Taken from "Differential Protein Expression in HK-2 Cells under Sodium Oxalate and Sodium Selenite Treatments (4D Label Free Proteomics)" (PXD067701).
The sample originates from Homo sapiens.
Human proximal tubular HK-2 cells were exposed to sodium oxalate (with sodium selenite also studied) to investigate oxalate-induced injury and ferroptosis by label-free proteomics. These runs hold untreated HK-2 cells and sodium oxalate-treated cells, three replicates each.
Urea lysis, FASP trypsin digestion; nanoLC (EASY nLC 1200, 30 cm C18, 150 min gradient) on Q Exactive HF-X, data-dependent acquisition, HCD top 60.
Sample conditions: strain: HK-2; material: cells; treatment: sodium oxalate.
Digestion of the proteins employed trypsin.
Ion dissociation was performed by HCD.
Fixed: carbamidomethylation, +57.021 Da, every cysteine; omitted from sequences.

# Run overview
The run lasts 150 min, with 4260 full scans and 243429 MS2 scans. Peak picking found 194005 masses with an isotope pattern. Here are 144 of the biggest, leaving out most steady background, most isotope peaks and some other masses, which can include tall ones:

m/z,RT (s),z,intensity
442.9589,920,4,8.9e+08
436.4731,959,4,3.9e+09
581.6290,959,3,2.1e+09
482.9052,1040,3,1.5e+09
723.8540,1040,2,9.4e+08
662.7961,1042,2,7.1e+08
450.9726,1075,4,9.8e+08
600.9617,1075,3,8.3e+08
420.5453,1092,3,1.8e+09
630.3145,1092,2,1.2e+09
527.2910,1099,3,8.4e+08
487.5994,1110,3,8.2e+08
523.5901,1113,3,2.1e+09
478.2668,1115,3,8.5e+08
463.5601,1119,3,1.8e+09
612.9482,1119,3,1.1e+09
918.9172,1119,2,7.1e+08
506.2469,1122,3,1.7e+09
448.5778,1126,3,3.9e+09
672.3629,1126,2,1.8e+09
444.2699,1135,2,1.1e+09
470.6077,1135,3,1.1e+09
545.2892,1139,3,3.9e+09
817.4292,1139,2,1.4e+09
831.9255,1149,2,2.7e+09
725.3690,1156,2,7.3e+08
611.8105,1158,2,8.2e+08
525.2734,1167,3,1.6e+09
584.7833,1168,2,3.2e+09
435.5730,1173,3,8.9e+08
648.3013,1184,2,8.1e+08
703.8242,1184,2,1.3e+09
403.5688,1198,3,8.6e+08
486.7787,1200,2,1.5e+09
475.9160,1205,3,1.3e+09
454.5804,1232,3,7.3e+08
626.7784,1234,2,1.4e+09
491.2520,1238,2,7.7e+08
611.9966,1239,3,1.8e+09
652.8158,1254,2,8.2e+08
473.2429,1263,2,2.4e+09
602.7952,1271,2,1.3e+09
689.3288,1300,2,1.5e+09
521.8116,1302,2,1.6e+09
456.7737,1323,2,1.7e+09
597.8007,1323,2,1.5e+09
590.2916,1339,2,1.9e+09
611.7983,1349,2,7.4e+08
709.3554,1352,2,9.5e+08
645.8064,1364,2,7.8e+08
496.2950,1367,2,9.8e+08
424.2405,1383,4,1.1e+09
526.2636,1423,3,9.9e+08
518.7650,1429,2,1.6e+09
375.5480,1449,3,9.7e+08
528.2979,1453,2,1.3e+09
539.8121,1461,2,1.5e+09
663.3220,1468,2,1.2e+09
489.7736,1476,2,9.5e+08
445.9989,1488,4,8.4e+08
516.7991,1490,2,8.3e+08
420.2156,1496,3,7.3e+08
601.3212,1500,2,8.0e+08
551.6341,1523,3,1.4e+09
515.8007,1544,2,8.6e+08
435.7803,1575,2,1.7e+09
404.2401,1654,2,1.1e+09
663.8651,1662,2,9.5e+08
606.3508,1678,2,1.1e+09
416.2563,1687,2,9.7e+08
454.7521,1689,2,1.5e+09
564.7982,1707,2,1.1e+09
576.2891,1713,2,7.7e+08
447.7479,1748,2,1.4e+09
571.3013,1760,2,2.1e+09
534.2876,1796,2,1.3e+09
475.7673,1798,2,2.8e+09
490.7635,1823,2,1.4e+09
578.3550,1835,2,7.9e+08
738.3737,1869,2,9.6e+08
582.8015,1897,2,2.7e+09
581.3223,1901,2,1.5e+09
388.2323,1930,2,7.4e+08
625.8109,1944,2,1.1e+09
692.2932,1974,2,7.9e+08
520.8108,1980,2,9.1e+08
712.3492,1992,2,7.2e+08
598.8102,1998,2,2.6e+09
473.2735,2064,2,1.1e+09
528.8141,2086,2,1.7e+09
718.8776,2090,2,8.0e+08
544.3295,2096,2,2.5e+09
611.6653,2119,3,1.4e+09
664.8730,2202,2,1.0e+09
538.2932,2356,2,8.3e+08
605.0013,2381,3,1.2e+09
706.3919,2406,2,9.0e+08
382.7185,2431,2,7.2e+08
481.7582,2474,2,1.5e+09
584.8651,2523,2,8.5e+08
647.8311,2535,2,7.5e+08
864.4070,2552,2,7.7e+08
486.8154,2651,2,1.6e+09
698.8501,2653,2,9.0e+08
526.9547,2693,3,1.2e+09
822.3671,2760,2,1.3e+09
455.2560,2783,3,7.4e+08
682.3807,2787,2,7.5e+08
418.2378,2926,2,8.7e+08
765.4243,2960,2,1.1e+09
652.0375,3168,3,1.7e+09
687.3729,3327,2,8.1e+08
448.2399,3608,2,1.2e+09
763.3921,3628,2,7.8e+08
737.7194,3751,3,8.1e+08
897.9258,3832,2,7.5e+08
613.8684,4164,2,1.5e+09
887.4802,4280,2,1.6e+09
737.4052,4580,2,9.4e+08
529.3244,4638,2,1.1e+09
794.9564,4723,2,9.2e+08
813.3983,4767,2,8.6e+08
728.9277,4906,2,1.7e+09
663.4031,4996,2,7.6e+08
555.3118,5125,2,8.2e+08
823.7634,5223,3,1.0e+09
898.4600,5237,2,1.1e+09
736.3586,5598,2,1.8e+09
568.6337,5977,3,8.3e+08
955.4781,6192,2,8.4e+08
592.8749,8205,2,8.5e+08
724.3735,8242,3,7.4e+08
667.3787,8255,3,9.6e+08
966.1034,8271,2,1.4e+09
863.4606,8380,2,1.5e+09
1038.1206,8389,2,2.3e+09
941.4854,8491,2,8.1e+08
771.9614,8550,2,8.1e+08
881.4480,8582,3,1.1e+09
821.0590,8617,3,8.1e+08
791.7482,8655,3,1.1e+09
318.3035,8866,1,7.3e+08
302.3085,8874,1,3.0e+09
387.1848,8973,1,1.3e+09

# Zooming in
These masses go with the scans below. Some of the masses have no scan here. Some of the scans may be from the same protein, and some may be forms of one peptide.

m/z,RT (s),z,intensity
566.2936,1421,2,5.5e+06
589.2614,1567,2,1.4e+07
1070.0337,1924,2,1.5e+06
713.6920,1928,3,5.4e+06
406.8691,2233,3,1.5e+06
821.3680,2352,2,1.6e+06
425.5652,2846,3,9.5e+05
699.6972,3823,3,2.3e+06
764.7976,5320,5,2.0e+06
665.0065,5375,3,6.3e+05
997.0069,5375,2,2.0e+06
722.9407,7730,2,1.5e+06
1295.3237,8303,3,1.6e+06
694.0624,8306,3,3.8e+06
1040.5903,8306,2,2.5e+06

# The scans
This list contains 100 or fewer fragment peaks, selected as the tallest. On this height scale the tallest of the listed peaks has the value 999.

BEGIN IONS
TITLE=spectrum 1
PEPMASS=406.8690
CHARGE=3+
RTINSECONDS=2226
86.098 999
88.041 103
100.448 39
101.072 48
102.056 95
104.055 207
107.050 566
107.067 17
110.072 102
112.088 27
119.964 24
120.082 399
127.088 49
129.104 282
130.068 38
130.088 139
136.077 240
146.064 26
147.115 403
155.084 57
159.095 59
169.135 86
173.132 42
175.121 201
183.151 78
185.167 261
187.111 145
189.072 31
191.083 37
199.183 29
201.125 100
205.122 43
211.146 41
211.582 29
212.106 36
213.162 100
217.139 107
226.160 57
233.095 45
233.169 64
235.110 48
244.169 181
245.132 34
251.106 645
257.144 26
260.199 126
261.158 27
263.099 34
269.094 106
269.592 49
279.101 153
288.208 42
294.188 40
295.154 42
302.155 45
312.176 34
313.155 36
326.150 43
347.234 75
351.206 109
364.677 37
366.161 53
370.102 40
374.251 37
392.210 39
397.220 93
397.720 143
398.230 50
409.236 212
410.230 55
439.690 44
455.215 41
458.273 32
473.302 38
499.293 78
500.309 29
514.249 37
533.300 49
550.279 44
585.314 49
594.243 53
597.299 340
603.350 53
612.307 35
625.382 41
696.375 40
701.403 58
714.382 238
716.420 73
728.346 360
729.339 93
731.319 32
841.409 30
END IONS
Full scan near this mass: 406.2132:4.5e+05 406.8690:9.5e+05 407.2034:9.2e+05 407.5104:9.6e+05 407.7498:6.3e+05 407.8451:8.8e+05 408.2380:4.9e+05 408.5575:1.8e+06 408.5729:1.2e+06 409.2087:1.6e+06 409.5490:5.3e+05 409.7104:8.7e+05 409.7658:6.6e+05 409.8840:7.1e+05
ID: DYVIMGMPHR
Estimated confidence: 99%
Protein: 2-oxoglutarate dehydrogenase complex component E1 (OGDH, Q02218)
Ions assigned:
m/z 86.10: L/I immonium
m/z 88.04: a1
m/z 104.06: M immonium
m/z 110.07: H immonium
m/z 112.09: R-NH3 immonium
m/z 136.08: Y immonium
m/z 175.12: y1
m/z 205.12: y3++
m/z 251.11: a2
m/z 279.10: b2
m/z 295.15: y2-NH3
m/z 302.16: IMG internal
m/z 364.68: y6++
m/z 392.21: y3-NH3
m/z 409.24: y3
m/z 597.30: y5
m/z 728.35: y6

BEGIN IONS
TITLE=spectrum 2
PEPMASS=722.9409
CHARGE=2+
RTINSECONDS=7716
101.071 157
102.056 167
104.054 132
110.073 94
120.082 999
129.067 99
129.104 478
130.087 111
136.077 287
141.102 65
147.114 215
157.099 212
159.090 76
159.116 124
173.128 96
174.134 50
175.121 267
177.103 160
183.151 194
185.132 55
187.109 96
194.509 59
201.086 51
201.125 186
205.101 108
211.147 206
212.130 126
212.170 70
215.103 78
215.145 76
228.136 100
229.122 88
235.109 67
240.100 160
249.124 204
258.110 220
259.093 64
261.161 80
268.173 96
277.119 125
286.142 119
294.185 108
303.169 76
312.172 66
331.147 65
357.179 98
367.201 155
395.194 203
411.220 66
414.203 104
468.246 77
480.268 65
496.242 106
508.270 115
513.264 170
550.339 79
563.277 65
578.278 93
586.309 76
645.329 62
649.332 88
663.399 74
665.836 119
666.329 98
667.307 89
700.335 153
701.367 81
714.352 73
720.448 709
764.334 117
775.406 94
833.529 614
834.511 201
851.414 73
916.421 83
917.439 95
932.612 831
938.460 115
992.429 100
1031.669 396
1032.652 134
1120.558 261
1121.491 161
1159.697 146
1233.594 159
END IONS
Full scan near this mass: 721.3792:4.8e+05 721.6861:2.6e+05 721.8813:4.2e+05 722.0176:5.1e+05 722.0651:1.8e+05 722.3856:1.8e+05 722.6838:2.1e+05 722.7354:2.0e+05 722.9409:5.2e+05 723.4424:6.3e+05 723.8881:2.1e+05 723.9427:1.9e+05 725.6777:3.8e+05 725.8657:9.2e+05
ID: GVEQVVLGLYIVR
Estimated confidence: 99%
Protein: U6 snRNA-associated Sm-like protein LSm8 (LSM8, O95777)
Ions assigned:
m/z 101.07: Q immonium
m/z 102.06: E immonium
m/z 129.10: a2
m/z 136.08: Y immonium
m/z 157.10: b2
m/z 175.12: y1
m/z 286.14: b3
m/z 357.18: VEQ internal
m/z 414.20: b4
m/z 496.24: b5-NH3
m/z 513.26: b5
m/z 550.34: y4
m/z 720.45: y6
m/z 833.53: y7
m/z 932.61: y8
m/z 1031.67: y9

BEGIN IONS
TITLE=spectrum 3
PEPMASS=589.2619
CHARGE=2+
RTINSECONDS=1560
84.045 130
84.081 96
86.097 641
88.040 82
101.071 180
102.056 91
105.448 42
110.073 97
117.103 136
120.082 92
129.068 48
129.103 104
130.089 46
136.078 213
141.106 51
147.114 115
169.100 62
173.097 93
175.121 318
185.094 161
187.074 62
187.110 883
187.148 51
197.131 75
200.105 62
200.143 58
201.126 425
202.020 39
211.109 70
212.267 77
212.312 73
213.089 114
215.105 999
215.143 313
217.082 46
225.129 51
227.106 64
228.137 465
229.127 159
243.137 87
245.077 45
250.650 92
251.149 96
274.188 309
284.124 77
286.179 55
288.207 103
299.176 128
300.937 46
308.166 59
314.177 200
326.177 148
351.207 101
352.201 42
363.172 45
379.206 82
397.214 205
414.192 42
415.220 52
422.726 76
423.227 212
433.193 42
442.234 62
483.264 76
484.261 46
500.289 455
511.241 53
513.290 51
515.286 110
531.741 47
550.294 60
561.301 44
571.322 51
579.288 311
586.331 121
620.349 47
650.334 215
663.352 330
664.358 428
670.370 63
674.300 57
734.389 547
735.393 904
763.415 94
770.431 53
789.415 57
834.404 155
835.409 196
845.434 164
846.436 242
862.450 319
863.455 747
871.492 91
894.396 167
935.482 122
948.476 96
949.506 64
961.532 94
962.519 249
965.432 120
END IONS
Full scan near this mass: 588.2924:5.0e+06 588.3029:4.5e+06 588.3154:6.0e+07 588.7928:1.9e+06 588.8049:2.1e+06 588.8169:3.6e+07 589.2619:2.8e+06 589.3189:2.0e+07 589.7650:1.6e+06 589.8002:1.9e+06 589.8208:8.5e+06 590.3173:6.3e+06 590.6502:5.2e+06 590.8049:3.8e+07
ID: DPAGYYCGFK
Estimated confidence: 85%
Close rivals: anything else - 15%
Protein: Proteasome subunit alpha type-6 (PSMA6, P60900)
Ions assigned:
m/z 84.08: K-NH3 immonium
m/z 88.04: a1
m/z 120.08: F immonium
m/z 129.10: y1-H2O
m/z 130.09: y1-NH3
m/z 136.08: Y immonium
m/z 147.11: y1
m/z 185.09: a2
m/z 213.09: b2
m/z 284.12: b3
m/z 351.21: y3
m/z 511.24: y4
m/z 531.74: y9++
m/z 674.30: y5
m/z 894.40: y7
m/z 965.43: y8

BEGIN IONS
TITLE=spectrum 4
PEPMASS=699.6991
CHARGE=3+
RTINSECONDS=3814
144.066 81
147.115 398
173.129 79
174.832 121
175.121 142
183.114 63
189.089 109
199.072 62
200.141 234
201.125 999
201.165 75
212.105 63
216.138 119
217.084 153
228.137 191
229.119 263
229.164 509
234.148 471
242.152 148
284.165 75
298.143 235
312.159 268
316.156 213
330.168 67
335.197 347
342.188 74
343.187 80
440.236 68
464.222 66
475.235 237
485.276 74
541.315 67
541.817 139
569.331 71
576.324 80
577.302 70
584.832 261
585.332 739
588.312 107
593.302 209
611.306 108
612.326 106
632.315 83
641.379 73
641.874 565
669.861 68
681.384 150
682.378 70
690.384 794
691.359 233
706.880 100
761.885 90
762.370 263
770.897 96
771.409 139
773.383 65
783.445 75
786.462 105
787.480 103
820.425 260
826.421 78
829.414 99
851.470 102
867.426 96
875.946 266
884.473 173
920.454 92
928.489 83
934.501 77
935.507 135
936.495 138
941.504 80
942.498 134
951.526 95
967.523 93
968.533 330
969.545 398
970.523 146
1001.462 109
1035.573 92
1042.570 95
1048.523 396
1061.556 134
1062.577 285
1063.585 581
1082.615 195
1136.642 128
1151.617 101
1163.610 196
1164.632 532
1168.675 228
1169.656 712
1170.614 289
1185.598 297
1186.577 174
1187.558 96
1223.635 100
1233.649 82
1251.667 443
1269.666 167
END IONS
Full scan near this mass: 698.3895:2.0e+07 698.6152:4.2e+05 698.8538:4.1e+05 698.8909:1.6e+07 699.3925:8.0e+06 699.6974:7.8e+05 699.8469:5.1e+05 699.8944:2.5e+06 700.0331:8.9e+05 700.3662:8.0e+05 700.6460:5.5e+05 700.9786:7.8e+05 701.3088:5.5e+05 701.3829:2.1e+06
ID: DTLQVQNIHGAFNALGGADR
Estimated confidence: 99%
Protein: Endoplasmic reticulum-Golgi intermediate compartment protein 1 (ERGIC1, Q969X5)
Ions assigned:
m/z 175.12: y1
m/z 189.09: a2
m/z 199.07: b2-H2O
m/z 217.08: b2
m/z 312.16: b3-H2O
m/z 330.17: b3
m/z 475.24: y5
m/z 588.31: y6
m/z 593.30: y12++
m/z 761.89: y15-H2O++
m/z 762.37: y15-NH3++
m/z 770.90: y15++
m/z 773.38: y8
m/z 820.43: y16++
m/z 875.95: y17-NH3++
m/z 884.47: y17++
m/z 920.45: y9
m/z 1048.52: y11
m/z 1185.60: y12

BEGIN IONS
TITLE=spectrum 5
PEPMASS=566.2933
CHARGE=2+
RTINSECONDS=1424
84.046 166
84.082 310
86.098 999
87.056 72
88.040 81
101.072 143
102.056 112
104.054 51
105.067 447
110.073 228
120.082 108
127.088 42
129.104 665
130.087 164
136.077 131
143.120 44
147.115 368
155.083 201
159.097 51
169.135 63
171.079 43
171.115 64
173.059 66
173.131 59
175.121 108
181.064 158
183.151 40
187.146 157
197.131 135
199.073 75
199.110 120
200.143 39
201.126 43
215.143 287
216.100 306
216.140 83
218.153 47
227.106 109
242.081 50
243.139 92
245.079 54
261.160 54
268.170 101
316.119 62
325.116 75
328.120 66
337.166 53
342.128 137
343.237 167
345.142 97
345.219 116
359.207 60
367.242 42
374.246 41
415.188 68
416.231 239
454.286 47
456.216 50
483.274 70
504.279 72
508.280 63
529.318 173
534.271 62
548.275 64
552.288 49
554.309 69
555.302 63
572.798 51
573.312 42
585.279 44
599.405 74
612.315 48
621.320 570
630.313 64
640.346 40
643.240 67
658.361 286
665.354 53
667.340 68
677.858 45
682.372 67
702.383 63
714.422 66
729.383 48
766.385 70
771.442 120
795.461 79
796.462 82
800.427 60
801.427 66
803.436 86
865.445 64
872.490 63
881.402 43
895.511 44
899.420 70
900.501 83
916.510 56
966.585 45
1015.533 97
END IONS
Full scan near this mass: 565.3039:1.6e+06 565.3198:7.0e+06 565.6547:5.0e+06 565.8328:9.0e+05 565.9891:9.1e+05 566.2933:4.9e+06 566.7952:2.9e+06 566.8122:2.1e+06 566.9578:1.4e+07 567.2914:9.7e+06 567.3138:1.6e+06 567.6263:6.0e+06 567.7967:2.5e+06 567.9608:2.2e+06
ID: DGSTIEIGPSR
Estimated confidence: 98%
Protein: Alpha-centractin (ACTR1A, P61163)
Ions assigned:
m/z 84.05: E-H2O immonium
m/z 86.10: L/I immonium
m/z 88.04: a1
m/z 102.06: E immonium
m/z 173.06: b2
m/z 175.12: y1
m/z 242.08: b3-H2O
m/z 268.17: IGP internal
m/z 359.21: y3
m/z 416.23: y4
m/z 456.22: b5-H2O
m/z 529.32: y5
m/z 640.35: y6-H2O
m/z 658.36: y6
m/z 771.44: y7
m/z 872.49: y8

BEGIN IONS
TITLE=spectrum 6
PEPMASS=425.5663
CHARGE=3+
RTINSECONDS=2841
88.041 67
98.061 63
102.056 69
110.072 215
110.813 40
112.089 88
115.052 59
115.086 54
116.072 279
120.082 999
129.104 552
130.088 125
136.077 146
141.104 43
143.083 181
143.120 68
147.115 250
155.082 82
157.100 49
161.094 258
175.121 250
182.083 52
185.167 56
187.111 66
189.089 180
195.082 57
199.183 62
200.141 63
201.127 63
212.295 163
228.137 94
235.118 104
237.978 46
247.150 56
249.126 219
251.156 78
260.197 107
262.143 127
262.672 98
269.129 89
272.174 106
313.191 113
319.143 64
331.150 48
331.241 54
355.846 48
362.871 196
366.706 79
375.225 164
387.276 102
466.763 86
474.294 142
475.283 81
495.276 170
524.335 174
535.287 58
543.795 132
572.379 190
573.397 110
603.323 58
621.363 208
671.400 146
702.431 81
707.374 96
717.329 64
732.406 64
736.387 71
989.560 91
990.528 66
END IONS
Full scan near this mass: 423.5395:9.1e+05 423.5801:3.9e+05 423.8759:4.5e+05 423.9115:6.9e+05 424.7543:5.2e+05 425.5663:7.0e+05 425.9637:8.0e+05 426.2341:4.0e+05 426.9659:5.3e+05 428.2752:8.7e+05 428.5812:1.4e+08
ID: STPGNFFHVLR
Estimated confidence: 99%
Protein: 2-oxoglutarate dehydrogenase complex component E1 (OGDH, Q02218)
Ions assigned:
m/z 110.07: H immonium
m/z 112.09: R-NH3 immonium
m/z 120.08: F immonium
m/z 161.09: a2
m/z 175.12: y1
m/z 189.09: b2
m/z 262.67: y4++
m/z 269.13: PGN internal
m/z 319.14: GNF internal
m/z 362.87: y9+++
m/z 387.28: y3
m/z 466.76: y7++
m/z 495.28: y8++
m/z 524.34: y4
m/z 535.29: y9-NH3++
m/z 671.40: y5

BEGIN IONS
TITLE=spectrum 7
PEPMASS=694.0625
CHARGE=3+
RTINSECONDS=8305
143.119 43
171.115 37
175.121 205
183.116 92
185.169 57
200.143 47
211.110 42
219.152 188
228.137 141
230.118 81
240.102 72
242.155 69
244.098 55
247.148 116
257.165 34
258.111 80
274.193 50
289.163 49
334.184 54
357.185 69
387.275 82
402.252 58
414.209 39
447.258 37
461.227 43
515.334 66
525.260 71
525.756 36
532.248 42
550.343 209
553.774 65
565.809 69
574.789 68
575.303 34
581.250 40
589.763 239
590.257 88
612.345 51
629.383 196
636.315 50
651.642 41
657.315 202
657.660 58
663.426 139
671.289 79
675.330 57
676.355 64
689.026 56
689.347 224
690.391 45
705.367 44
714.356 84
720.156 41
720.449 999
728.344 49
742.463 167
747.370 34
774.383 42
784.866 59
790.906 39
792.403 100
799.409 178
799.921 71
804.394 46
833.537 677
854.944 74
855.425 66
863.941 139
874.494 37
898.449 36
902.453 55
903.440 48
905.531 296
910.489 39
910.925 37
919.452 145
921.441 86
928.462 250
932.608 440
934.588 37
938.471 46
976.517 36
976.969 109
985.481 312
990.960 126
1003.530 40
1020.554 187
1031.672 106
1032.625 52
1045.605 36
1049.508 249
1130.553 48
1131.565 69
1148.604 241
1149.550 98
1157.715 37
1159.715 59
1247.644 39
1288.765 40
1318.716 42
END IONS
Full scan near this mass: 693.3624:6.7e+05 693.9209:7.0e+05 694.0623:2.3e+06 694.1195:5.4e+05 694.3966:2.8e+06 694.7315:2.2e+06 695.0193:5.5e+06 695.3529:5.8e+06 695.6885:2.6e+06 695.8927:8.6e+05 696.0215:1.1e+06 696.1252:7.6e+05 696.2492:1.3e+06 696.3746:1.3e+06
Compared with scan 2, the neutral mass is about 635.30 Da heavier. Shared peaks include that scan's y1, y4, y6, y7, y8 and y9. Shifted by that mass: that scan's b2 to 792.40 (b8 here), b3 to 921.44 (b9 here), b4 to 1049.51 (b10 here).
ID: VFSSSQGVEQVVLGLYIVR
Estimated confidence: 99%
Protein: U6 snRNA-associated Sm-like protein LSm8 (LSM8, O95777)
Ions assigned:
m/z 175.12: y1
m/z 219.15: a2
m/z 247.15: b2
m/z 257.17: y2-NH3
m/z 274.19: y2
m/z 334.18: b3
m/z 387.28: y3
m/z 550.34: y4
m/z 636.32: b6
m/z 663.43: y5
m/z 675.33: b7-H2O
m/z 720.45: y6
m/z 774.38: b8-H2O
m/z 792.40: b8
m/z 833.54: y7
m/z 903.44: b9-H2O
m/z 921.44: b9
m/z 932.61: y8
m/z 1031.67: y9
m/z 1049.51: b10
m/z 1130.55: b11-H2O
m/z 1131.57: b11-NH3
m/z 1159.72: y10
m/z 1247.64: b12
m/z 1288.77: y11

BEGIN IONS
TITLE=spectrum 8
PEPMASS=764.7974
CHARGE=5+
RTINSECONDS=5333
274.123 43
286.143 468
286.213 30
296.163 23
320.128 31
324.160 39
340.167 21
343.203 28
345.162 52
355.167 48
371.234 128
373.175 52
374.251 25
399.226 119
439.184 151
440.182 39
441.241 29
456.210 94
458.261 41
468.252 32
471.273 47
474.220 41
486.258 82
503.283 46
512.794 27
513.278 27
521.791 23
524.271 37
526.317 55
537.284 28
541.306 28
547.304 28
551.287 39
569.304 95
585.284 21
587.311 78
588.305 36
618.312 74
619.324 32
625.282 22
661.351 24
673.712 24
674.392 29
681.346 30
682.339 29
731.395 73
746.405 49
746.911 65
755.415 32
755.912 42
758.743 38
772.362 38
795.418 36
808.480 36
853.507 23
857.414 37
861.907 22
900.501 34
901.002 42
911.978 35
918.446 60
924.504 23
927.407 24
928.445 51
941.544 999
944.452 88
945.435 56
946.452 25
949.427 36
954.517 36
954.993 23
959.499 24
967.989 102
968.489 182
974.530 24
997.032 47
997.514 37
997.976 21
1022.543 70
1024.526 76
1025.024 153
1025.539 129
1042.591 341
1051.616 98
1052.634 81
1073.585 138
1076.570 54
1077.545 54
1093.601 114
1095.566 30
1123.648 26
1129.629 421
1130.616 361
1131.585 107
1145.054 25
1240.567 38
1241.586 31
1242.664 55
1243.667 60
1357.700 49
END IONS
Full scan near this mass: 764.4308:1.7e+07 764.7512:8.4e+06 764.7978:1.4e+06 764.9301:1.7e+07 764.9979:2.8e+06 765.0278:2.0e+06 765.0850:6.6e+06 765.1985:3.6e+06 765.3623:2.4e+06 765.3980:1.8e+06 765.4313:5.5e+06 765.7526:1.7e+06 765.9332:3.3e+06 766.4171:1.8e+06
ID: no confident match

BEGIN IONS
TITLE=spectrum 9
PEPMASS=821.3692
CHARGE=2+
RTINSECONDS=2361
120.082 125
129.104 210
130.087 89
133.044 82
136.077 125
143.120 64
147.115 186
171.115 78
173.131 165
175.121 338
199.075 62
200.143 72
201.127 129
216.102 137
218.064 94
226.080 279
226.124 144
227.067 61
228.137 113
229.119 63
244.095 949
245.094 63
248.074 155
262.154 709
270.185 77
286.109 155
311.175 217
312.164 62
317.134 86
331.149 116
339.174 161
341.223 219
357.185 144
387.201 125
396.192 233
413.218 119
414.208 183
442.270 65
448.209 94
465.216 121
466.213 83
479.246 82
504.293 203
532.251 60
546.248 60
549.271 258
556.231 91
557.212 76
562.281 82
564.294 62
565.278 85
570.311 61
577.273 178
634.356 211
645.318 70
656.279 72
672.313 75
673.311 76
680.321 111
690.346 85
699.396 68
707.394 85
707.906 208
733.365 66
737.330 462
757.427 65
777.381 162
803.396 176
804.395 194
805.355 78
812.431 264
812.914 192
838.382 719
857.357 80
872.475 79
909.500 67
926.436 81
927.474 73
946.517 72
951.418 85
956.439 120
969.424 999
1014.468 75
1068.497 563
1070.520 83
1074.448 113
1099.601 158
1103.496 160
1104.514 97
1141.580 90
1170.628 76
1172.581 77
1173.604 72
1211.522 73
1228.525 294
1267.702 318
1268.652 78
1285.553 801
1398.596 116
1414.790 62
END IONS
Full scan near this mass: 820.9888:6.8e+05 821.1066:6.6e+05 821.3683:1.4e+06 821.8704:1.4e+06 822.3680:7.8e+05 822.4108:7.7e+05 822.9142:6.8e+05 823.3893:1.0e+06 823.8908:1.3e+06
ID: ENIGCVMTGMTADSR
Estimated confidence: 99%
Protein: Proteasome subunit alpha type-6 (PSMA6, P60900)
Ions assigned:
m/z 133.04: C(cam) immonium
m/z 143.12: IG-CO internal
m/z 171.12: IG internal
m/z 175.12: y1
m/z 200.14: NI-CO internal
m/z 216.10: a2
m/z 218.06: GC internal
m/z 226.08: b2-H2O
m/z 227.07: b2-NH3
m/z 228.14: NI internal
m/z 244.10: b2
m/z 262.15: y2
m/z 317.13: GCV internal
m/z 331.15: IGC internal
m/z 339.17: b3-H2O
m/z 357.19: b3
m/z 396.19: b4-H2O
m/z 414.21: b4
m/z 532.25: y5-NH3
m/z 549.27: y5
m/z 556.23: b5-H2O
m/z 557.21: b5-NH3
m/z 656.28: b6-NH3
m/z 673.31: b6
m/z 680.32: y6
m/z 737.33: y7
m/z 838.38: y8
m/z 951.42: y9-H2O
m/z 969.42: y9
m/z 1068.50: y10
m/z 1228.53: y11
m/z 1285.55: y12

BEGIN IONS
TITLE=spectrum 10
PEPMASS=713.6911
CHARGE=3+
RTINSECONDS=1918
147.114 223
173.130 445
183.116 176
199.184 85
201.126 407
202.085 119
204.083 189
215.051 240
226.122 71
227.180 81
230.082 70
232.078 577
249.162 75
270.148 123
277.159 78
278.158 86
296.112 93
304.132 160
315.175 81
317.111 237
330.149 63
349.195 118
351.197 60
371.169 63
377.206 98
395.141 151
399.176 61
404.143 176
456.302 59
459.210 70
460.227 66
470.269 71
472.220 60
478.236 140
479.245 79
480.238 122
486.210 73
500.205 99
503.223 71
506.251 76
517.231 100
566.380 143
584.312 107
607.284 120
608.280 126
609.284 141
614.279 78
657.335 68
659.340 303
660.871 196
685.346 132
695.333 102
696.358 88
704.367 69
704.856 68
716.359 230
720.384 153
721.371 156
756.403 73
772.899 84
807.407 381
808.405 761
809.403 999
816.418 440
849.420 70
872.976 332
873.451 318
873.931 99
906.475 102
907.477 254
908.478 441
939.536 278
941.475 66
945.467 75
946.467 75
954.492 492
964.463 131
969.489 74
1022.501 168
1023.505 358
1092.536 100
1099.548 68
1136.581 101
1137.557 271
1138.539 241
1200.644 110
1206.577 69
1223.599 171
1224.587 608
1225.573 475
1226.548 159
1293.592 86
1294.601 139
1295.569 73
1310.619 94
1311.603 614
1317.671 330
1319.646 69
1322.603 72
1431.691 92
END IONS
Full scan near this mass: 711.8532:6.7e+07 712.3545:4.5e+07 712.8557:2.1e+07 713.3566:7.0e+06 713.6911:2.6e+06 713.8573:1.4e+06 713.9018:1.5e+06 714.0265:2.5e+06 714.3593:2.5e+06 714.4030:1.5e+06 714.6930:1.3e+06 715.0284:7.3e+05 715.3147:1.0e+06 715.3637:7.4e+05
ID: ACYLSINPQKDETLETEK
Estimated confidence: 99%
Protein: Alpha-centractin (ACTR1A, P61163)
Ions assigned:
m/z 147.11: y1
m/z 204.08: a2
m/z 232.08: b2
m/z 377.21: y3
m/z 395.14: b3
m/z 459.21: DETL internal
m/z 506.25: y4
m/z 659.34: y11++
m/z 716.36: y12++
m/z 720.38: y6
m/z 772.90: y13++
m/z 807.41: y14-H2O++
m/z 808.41: b14-H2O++
m/z 816.42: y14++
m/z 849.42: y7
m/z 872.98: y15++
m/z 954.49: y16++
m/z 964.46: y8
m/z 1092.54: y9
m/z 1317.67: y11
m/z 1431.69: y12

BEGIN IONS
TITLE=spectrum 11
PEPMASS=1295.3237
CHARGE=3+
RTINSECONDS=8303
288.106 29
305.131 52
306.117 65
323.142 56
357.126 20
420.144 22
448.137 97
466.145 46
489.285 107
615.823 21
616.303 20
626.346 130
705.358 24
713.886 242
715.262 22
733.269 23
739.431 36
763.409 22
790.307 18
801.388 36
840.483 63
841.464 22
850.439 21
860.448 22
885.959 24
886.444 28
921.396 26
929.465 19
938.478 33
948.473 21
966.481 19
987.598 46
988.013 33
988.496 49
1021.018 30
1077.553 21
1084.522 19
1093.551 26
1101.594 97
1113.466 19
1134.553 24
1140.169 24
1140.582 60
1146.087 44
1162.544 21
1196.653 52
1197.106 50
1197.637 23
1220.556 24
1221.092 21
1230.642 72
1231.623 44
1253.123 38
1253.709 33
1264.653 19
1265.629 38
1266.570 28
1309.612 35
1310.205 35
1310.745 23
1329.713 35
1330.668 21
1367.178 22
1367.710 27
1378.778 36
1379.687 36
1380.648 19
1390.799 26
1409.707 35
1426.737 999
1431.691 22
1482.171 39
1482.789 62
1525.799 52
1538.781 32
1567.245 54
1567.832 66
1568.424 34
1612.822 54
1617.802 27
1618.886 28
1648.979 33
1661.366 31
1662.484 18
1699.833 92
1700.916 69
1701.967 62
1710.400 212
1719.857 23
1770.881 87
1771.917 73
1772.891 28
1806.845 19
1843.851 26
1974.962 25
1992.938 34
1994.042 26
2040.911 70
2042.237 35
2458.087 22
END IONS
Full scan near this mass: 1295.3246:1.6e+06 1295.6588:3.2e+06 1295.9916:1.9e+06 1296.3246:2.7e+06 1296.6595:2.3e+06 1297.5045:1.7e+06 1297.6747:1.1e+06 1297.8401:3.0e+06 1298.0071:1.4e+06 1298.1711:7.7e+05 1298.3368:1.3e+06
ID: SMSCPSTGLTEDILTHIGNVASSVPVENFTIHGGLSR
Estimated confidence: 99%
Protein: 2-oxoglutarate dehydrogenase complex component E1 (OGDH, Q02218)
Ions assigned:
m/z 288.11: b3-H2O
m/z 306.12: b3
m/z 448.14: b4-H2O
m/z 466.15: b4
m/z 489.29: y5
m/z 615.82: y11++
m/z 626.35: y6
m/z 705.36: y13-NH3++
m/z 713.89: y13++
m/z 733.27: b7-H2O
m/z 739.43: y7
m/z 763.41: y14++
m/z 840.48: y8
m/z 850.44: y16++
m/z 885.96: y17++
m/z 921.40: b9
m/z 1021.02: y20++
m/z 1077.55: y21++
m/z 1084.52: b21-NH3++
m/z 1101.59: y10
m/z 1146.09: y22++
m/z 1220.56: b24-H2O++
m/z 1221.09: b24-NH3++
m/z 1230.64: y11
m/z 1329.71: y12
m/z 1409.71: y13-NH3
m/z 1426.74: y13
m/z 1525.80: y14
m/z 1538.78: y29++
m/z 1612.82: y15
m/z 1661.37: y32++
m/z 1770.88: y17
m/z 1843.85: b17

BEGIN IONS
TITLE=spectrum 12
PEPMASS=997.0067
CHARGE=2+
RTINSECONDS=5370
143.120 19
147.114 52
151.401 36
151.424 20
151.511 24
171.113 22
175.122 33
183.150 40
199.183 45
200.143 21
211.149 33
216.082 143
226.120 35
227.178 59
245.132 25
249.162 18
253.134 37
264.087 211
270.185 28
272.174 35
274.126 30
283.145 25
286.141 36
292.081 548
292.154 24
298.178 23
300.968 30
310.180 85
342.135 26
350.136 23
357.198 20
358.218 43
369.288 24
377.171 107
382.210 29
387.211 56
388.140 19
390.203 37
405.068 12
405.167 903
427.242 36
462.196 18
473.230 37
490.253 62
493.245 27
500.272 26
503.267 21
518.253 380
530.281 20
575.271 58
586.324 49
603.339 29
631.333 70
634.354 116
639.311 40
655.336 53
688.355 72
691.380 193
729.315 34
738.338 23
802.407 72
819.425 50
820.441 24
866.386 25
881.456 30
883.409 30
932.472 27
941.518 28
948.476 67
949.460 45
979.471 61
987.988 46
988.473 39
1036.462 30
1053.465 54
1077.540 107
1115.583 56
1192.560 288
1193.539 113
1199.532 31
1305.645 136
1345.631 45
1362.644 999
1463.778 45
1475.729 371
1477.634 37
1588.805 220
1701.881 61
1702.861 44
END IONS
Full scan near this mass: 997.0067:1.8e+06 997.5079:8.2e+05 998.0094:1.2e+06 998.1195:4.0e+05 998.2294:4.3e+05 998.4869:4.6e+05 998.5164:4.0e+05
ID: CMILIGIDEEQGPQVYK
Estimated confidence: 99%
Protein: Proteasome subunit alpha type-6 (PSMA6, P60900)
Ions assigned:
m/z 143.12: IG-CO internal
m/z 147.11: y1
m/z 171.11: IG internal
m/z 199.18: IL-CO internal
m/z 226.12: PQ internal
m/z 227.18: IL internal
m/z 245.13: MI internal
m/z 264.09: a2
m/z 286.14: GID internal
m/z 292.08: b2
m/z 310.18: y2
m/z 358.22: MIL internal
m/z 377.17: a3
m/z 382.21: GPQV internal
m/z 405.17: b3
m/z 490.25: a4
m/z 518.25: b4
m/z 603.34: a5
m/z 631.33: b5
m/z 634.35: y5
m/z 688.36: b6
m/z 691.38: y6
m/z 802.41: y7-NH3
m/z 819.43: y7
m/z 948.48: y8
m/z 987.99: precursor-H2O++
m/z 988.47: precursor-NH3++
m/z 1077.54: y9
m/z 1192.56: y10
m/z 1305.65: y11
m/z 1345.63: y12-NH3
m/z 1362.64: y12
m/z 1475.73: y13
m/z 1588.81: y14
m/z 1701.88: y15

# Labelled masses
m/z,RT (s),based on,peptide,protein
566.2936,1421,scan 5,DGSTIEIGPSR,ACTR1A
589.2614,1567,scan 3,DPAGYYCGFK,PSMA6
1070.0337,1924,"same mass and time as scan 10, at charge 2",ACYLSINPQKDETLETEK,ACTR1A
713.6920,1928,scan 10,ACYLSINPQKDETLETEK,ACTR1A
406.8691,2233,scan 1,DYVIMGMPHR,OGDH
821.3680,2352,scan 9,ENIGCVMTGMTADSR,PSMA6
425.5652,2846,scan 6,STPGNFFHVLR,OGDH
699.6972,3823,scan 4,DTLQVQNIHGAFNALGGADR,ERGIC1
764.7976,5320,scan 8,not assigned,-
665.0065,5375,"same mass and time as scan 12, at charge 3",CMILIGIDEEQGPQVYK,PSMA6
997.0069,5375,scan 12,CMILIGIDEEQGPQVYK,PSMA6
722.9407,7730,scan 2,GVEQVVLGLYIVR,LSM8
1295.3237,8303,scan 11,SMSCPSTGLTEDILTHIGNVASSVPVENFTIHGGLSR,OGDH
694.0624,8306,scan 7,VFSSSQGVEQVVLGLYIVR,LSM8
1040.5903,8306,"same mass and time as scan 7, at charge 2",VFSSSQGVEQVVLGLYIVR,LSM8

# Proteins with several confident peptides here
- Scans 1, 6 and 11: 3 peptides of 2-oxoglutarate dehydrogenase complex component E1 (OGDH, Q02218). These scans cover residues 303-312, 601-637 and 833-843 of its 1023 residues.
- Scans 2 and 7: 2 peptides of U6 snRNA-associated Sm-like protein LSm8 (LSM8, O95777). These scans cover residues 45-63 of its 96 residues.
- Scans 3, 9 and 12: 3 peptides of Proteasome subunit alpha type-6 (PSMA6, P60900). These scans cover residues 74-88, 137-153 and 155-164 of its 246 residues.
- Scans 5 and 10: 2 peptides of Alpha-centractin (ACTR1A, P61163). These scans cover residues 221-238 and 245-255 of its 376 residues.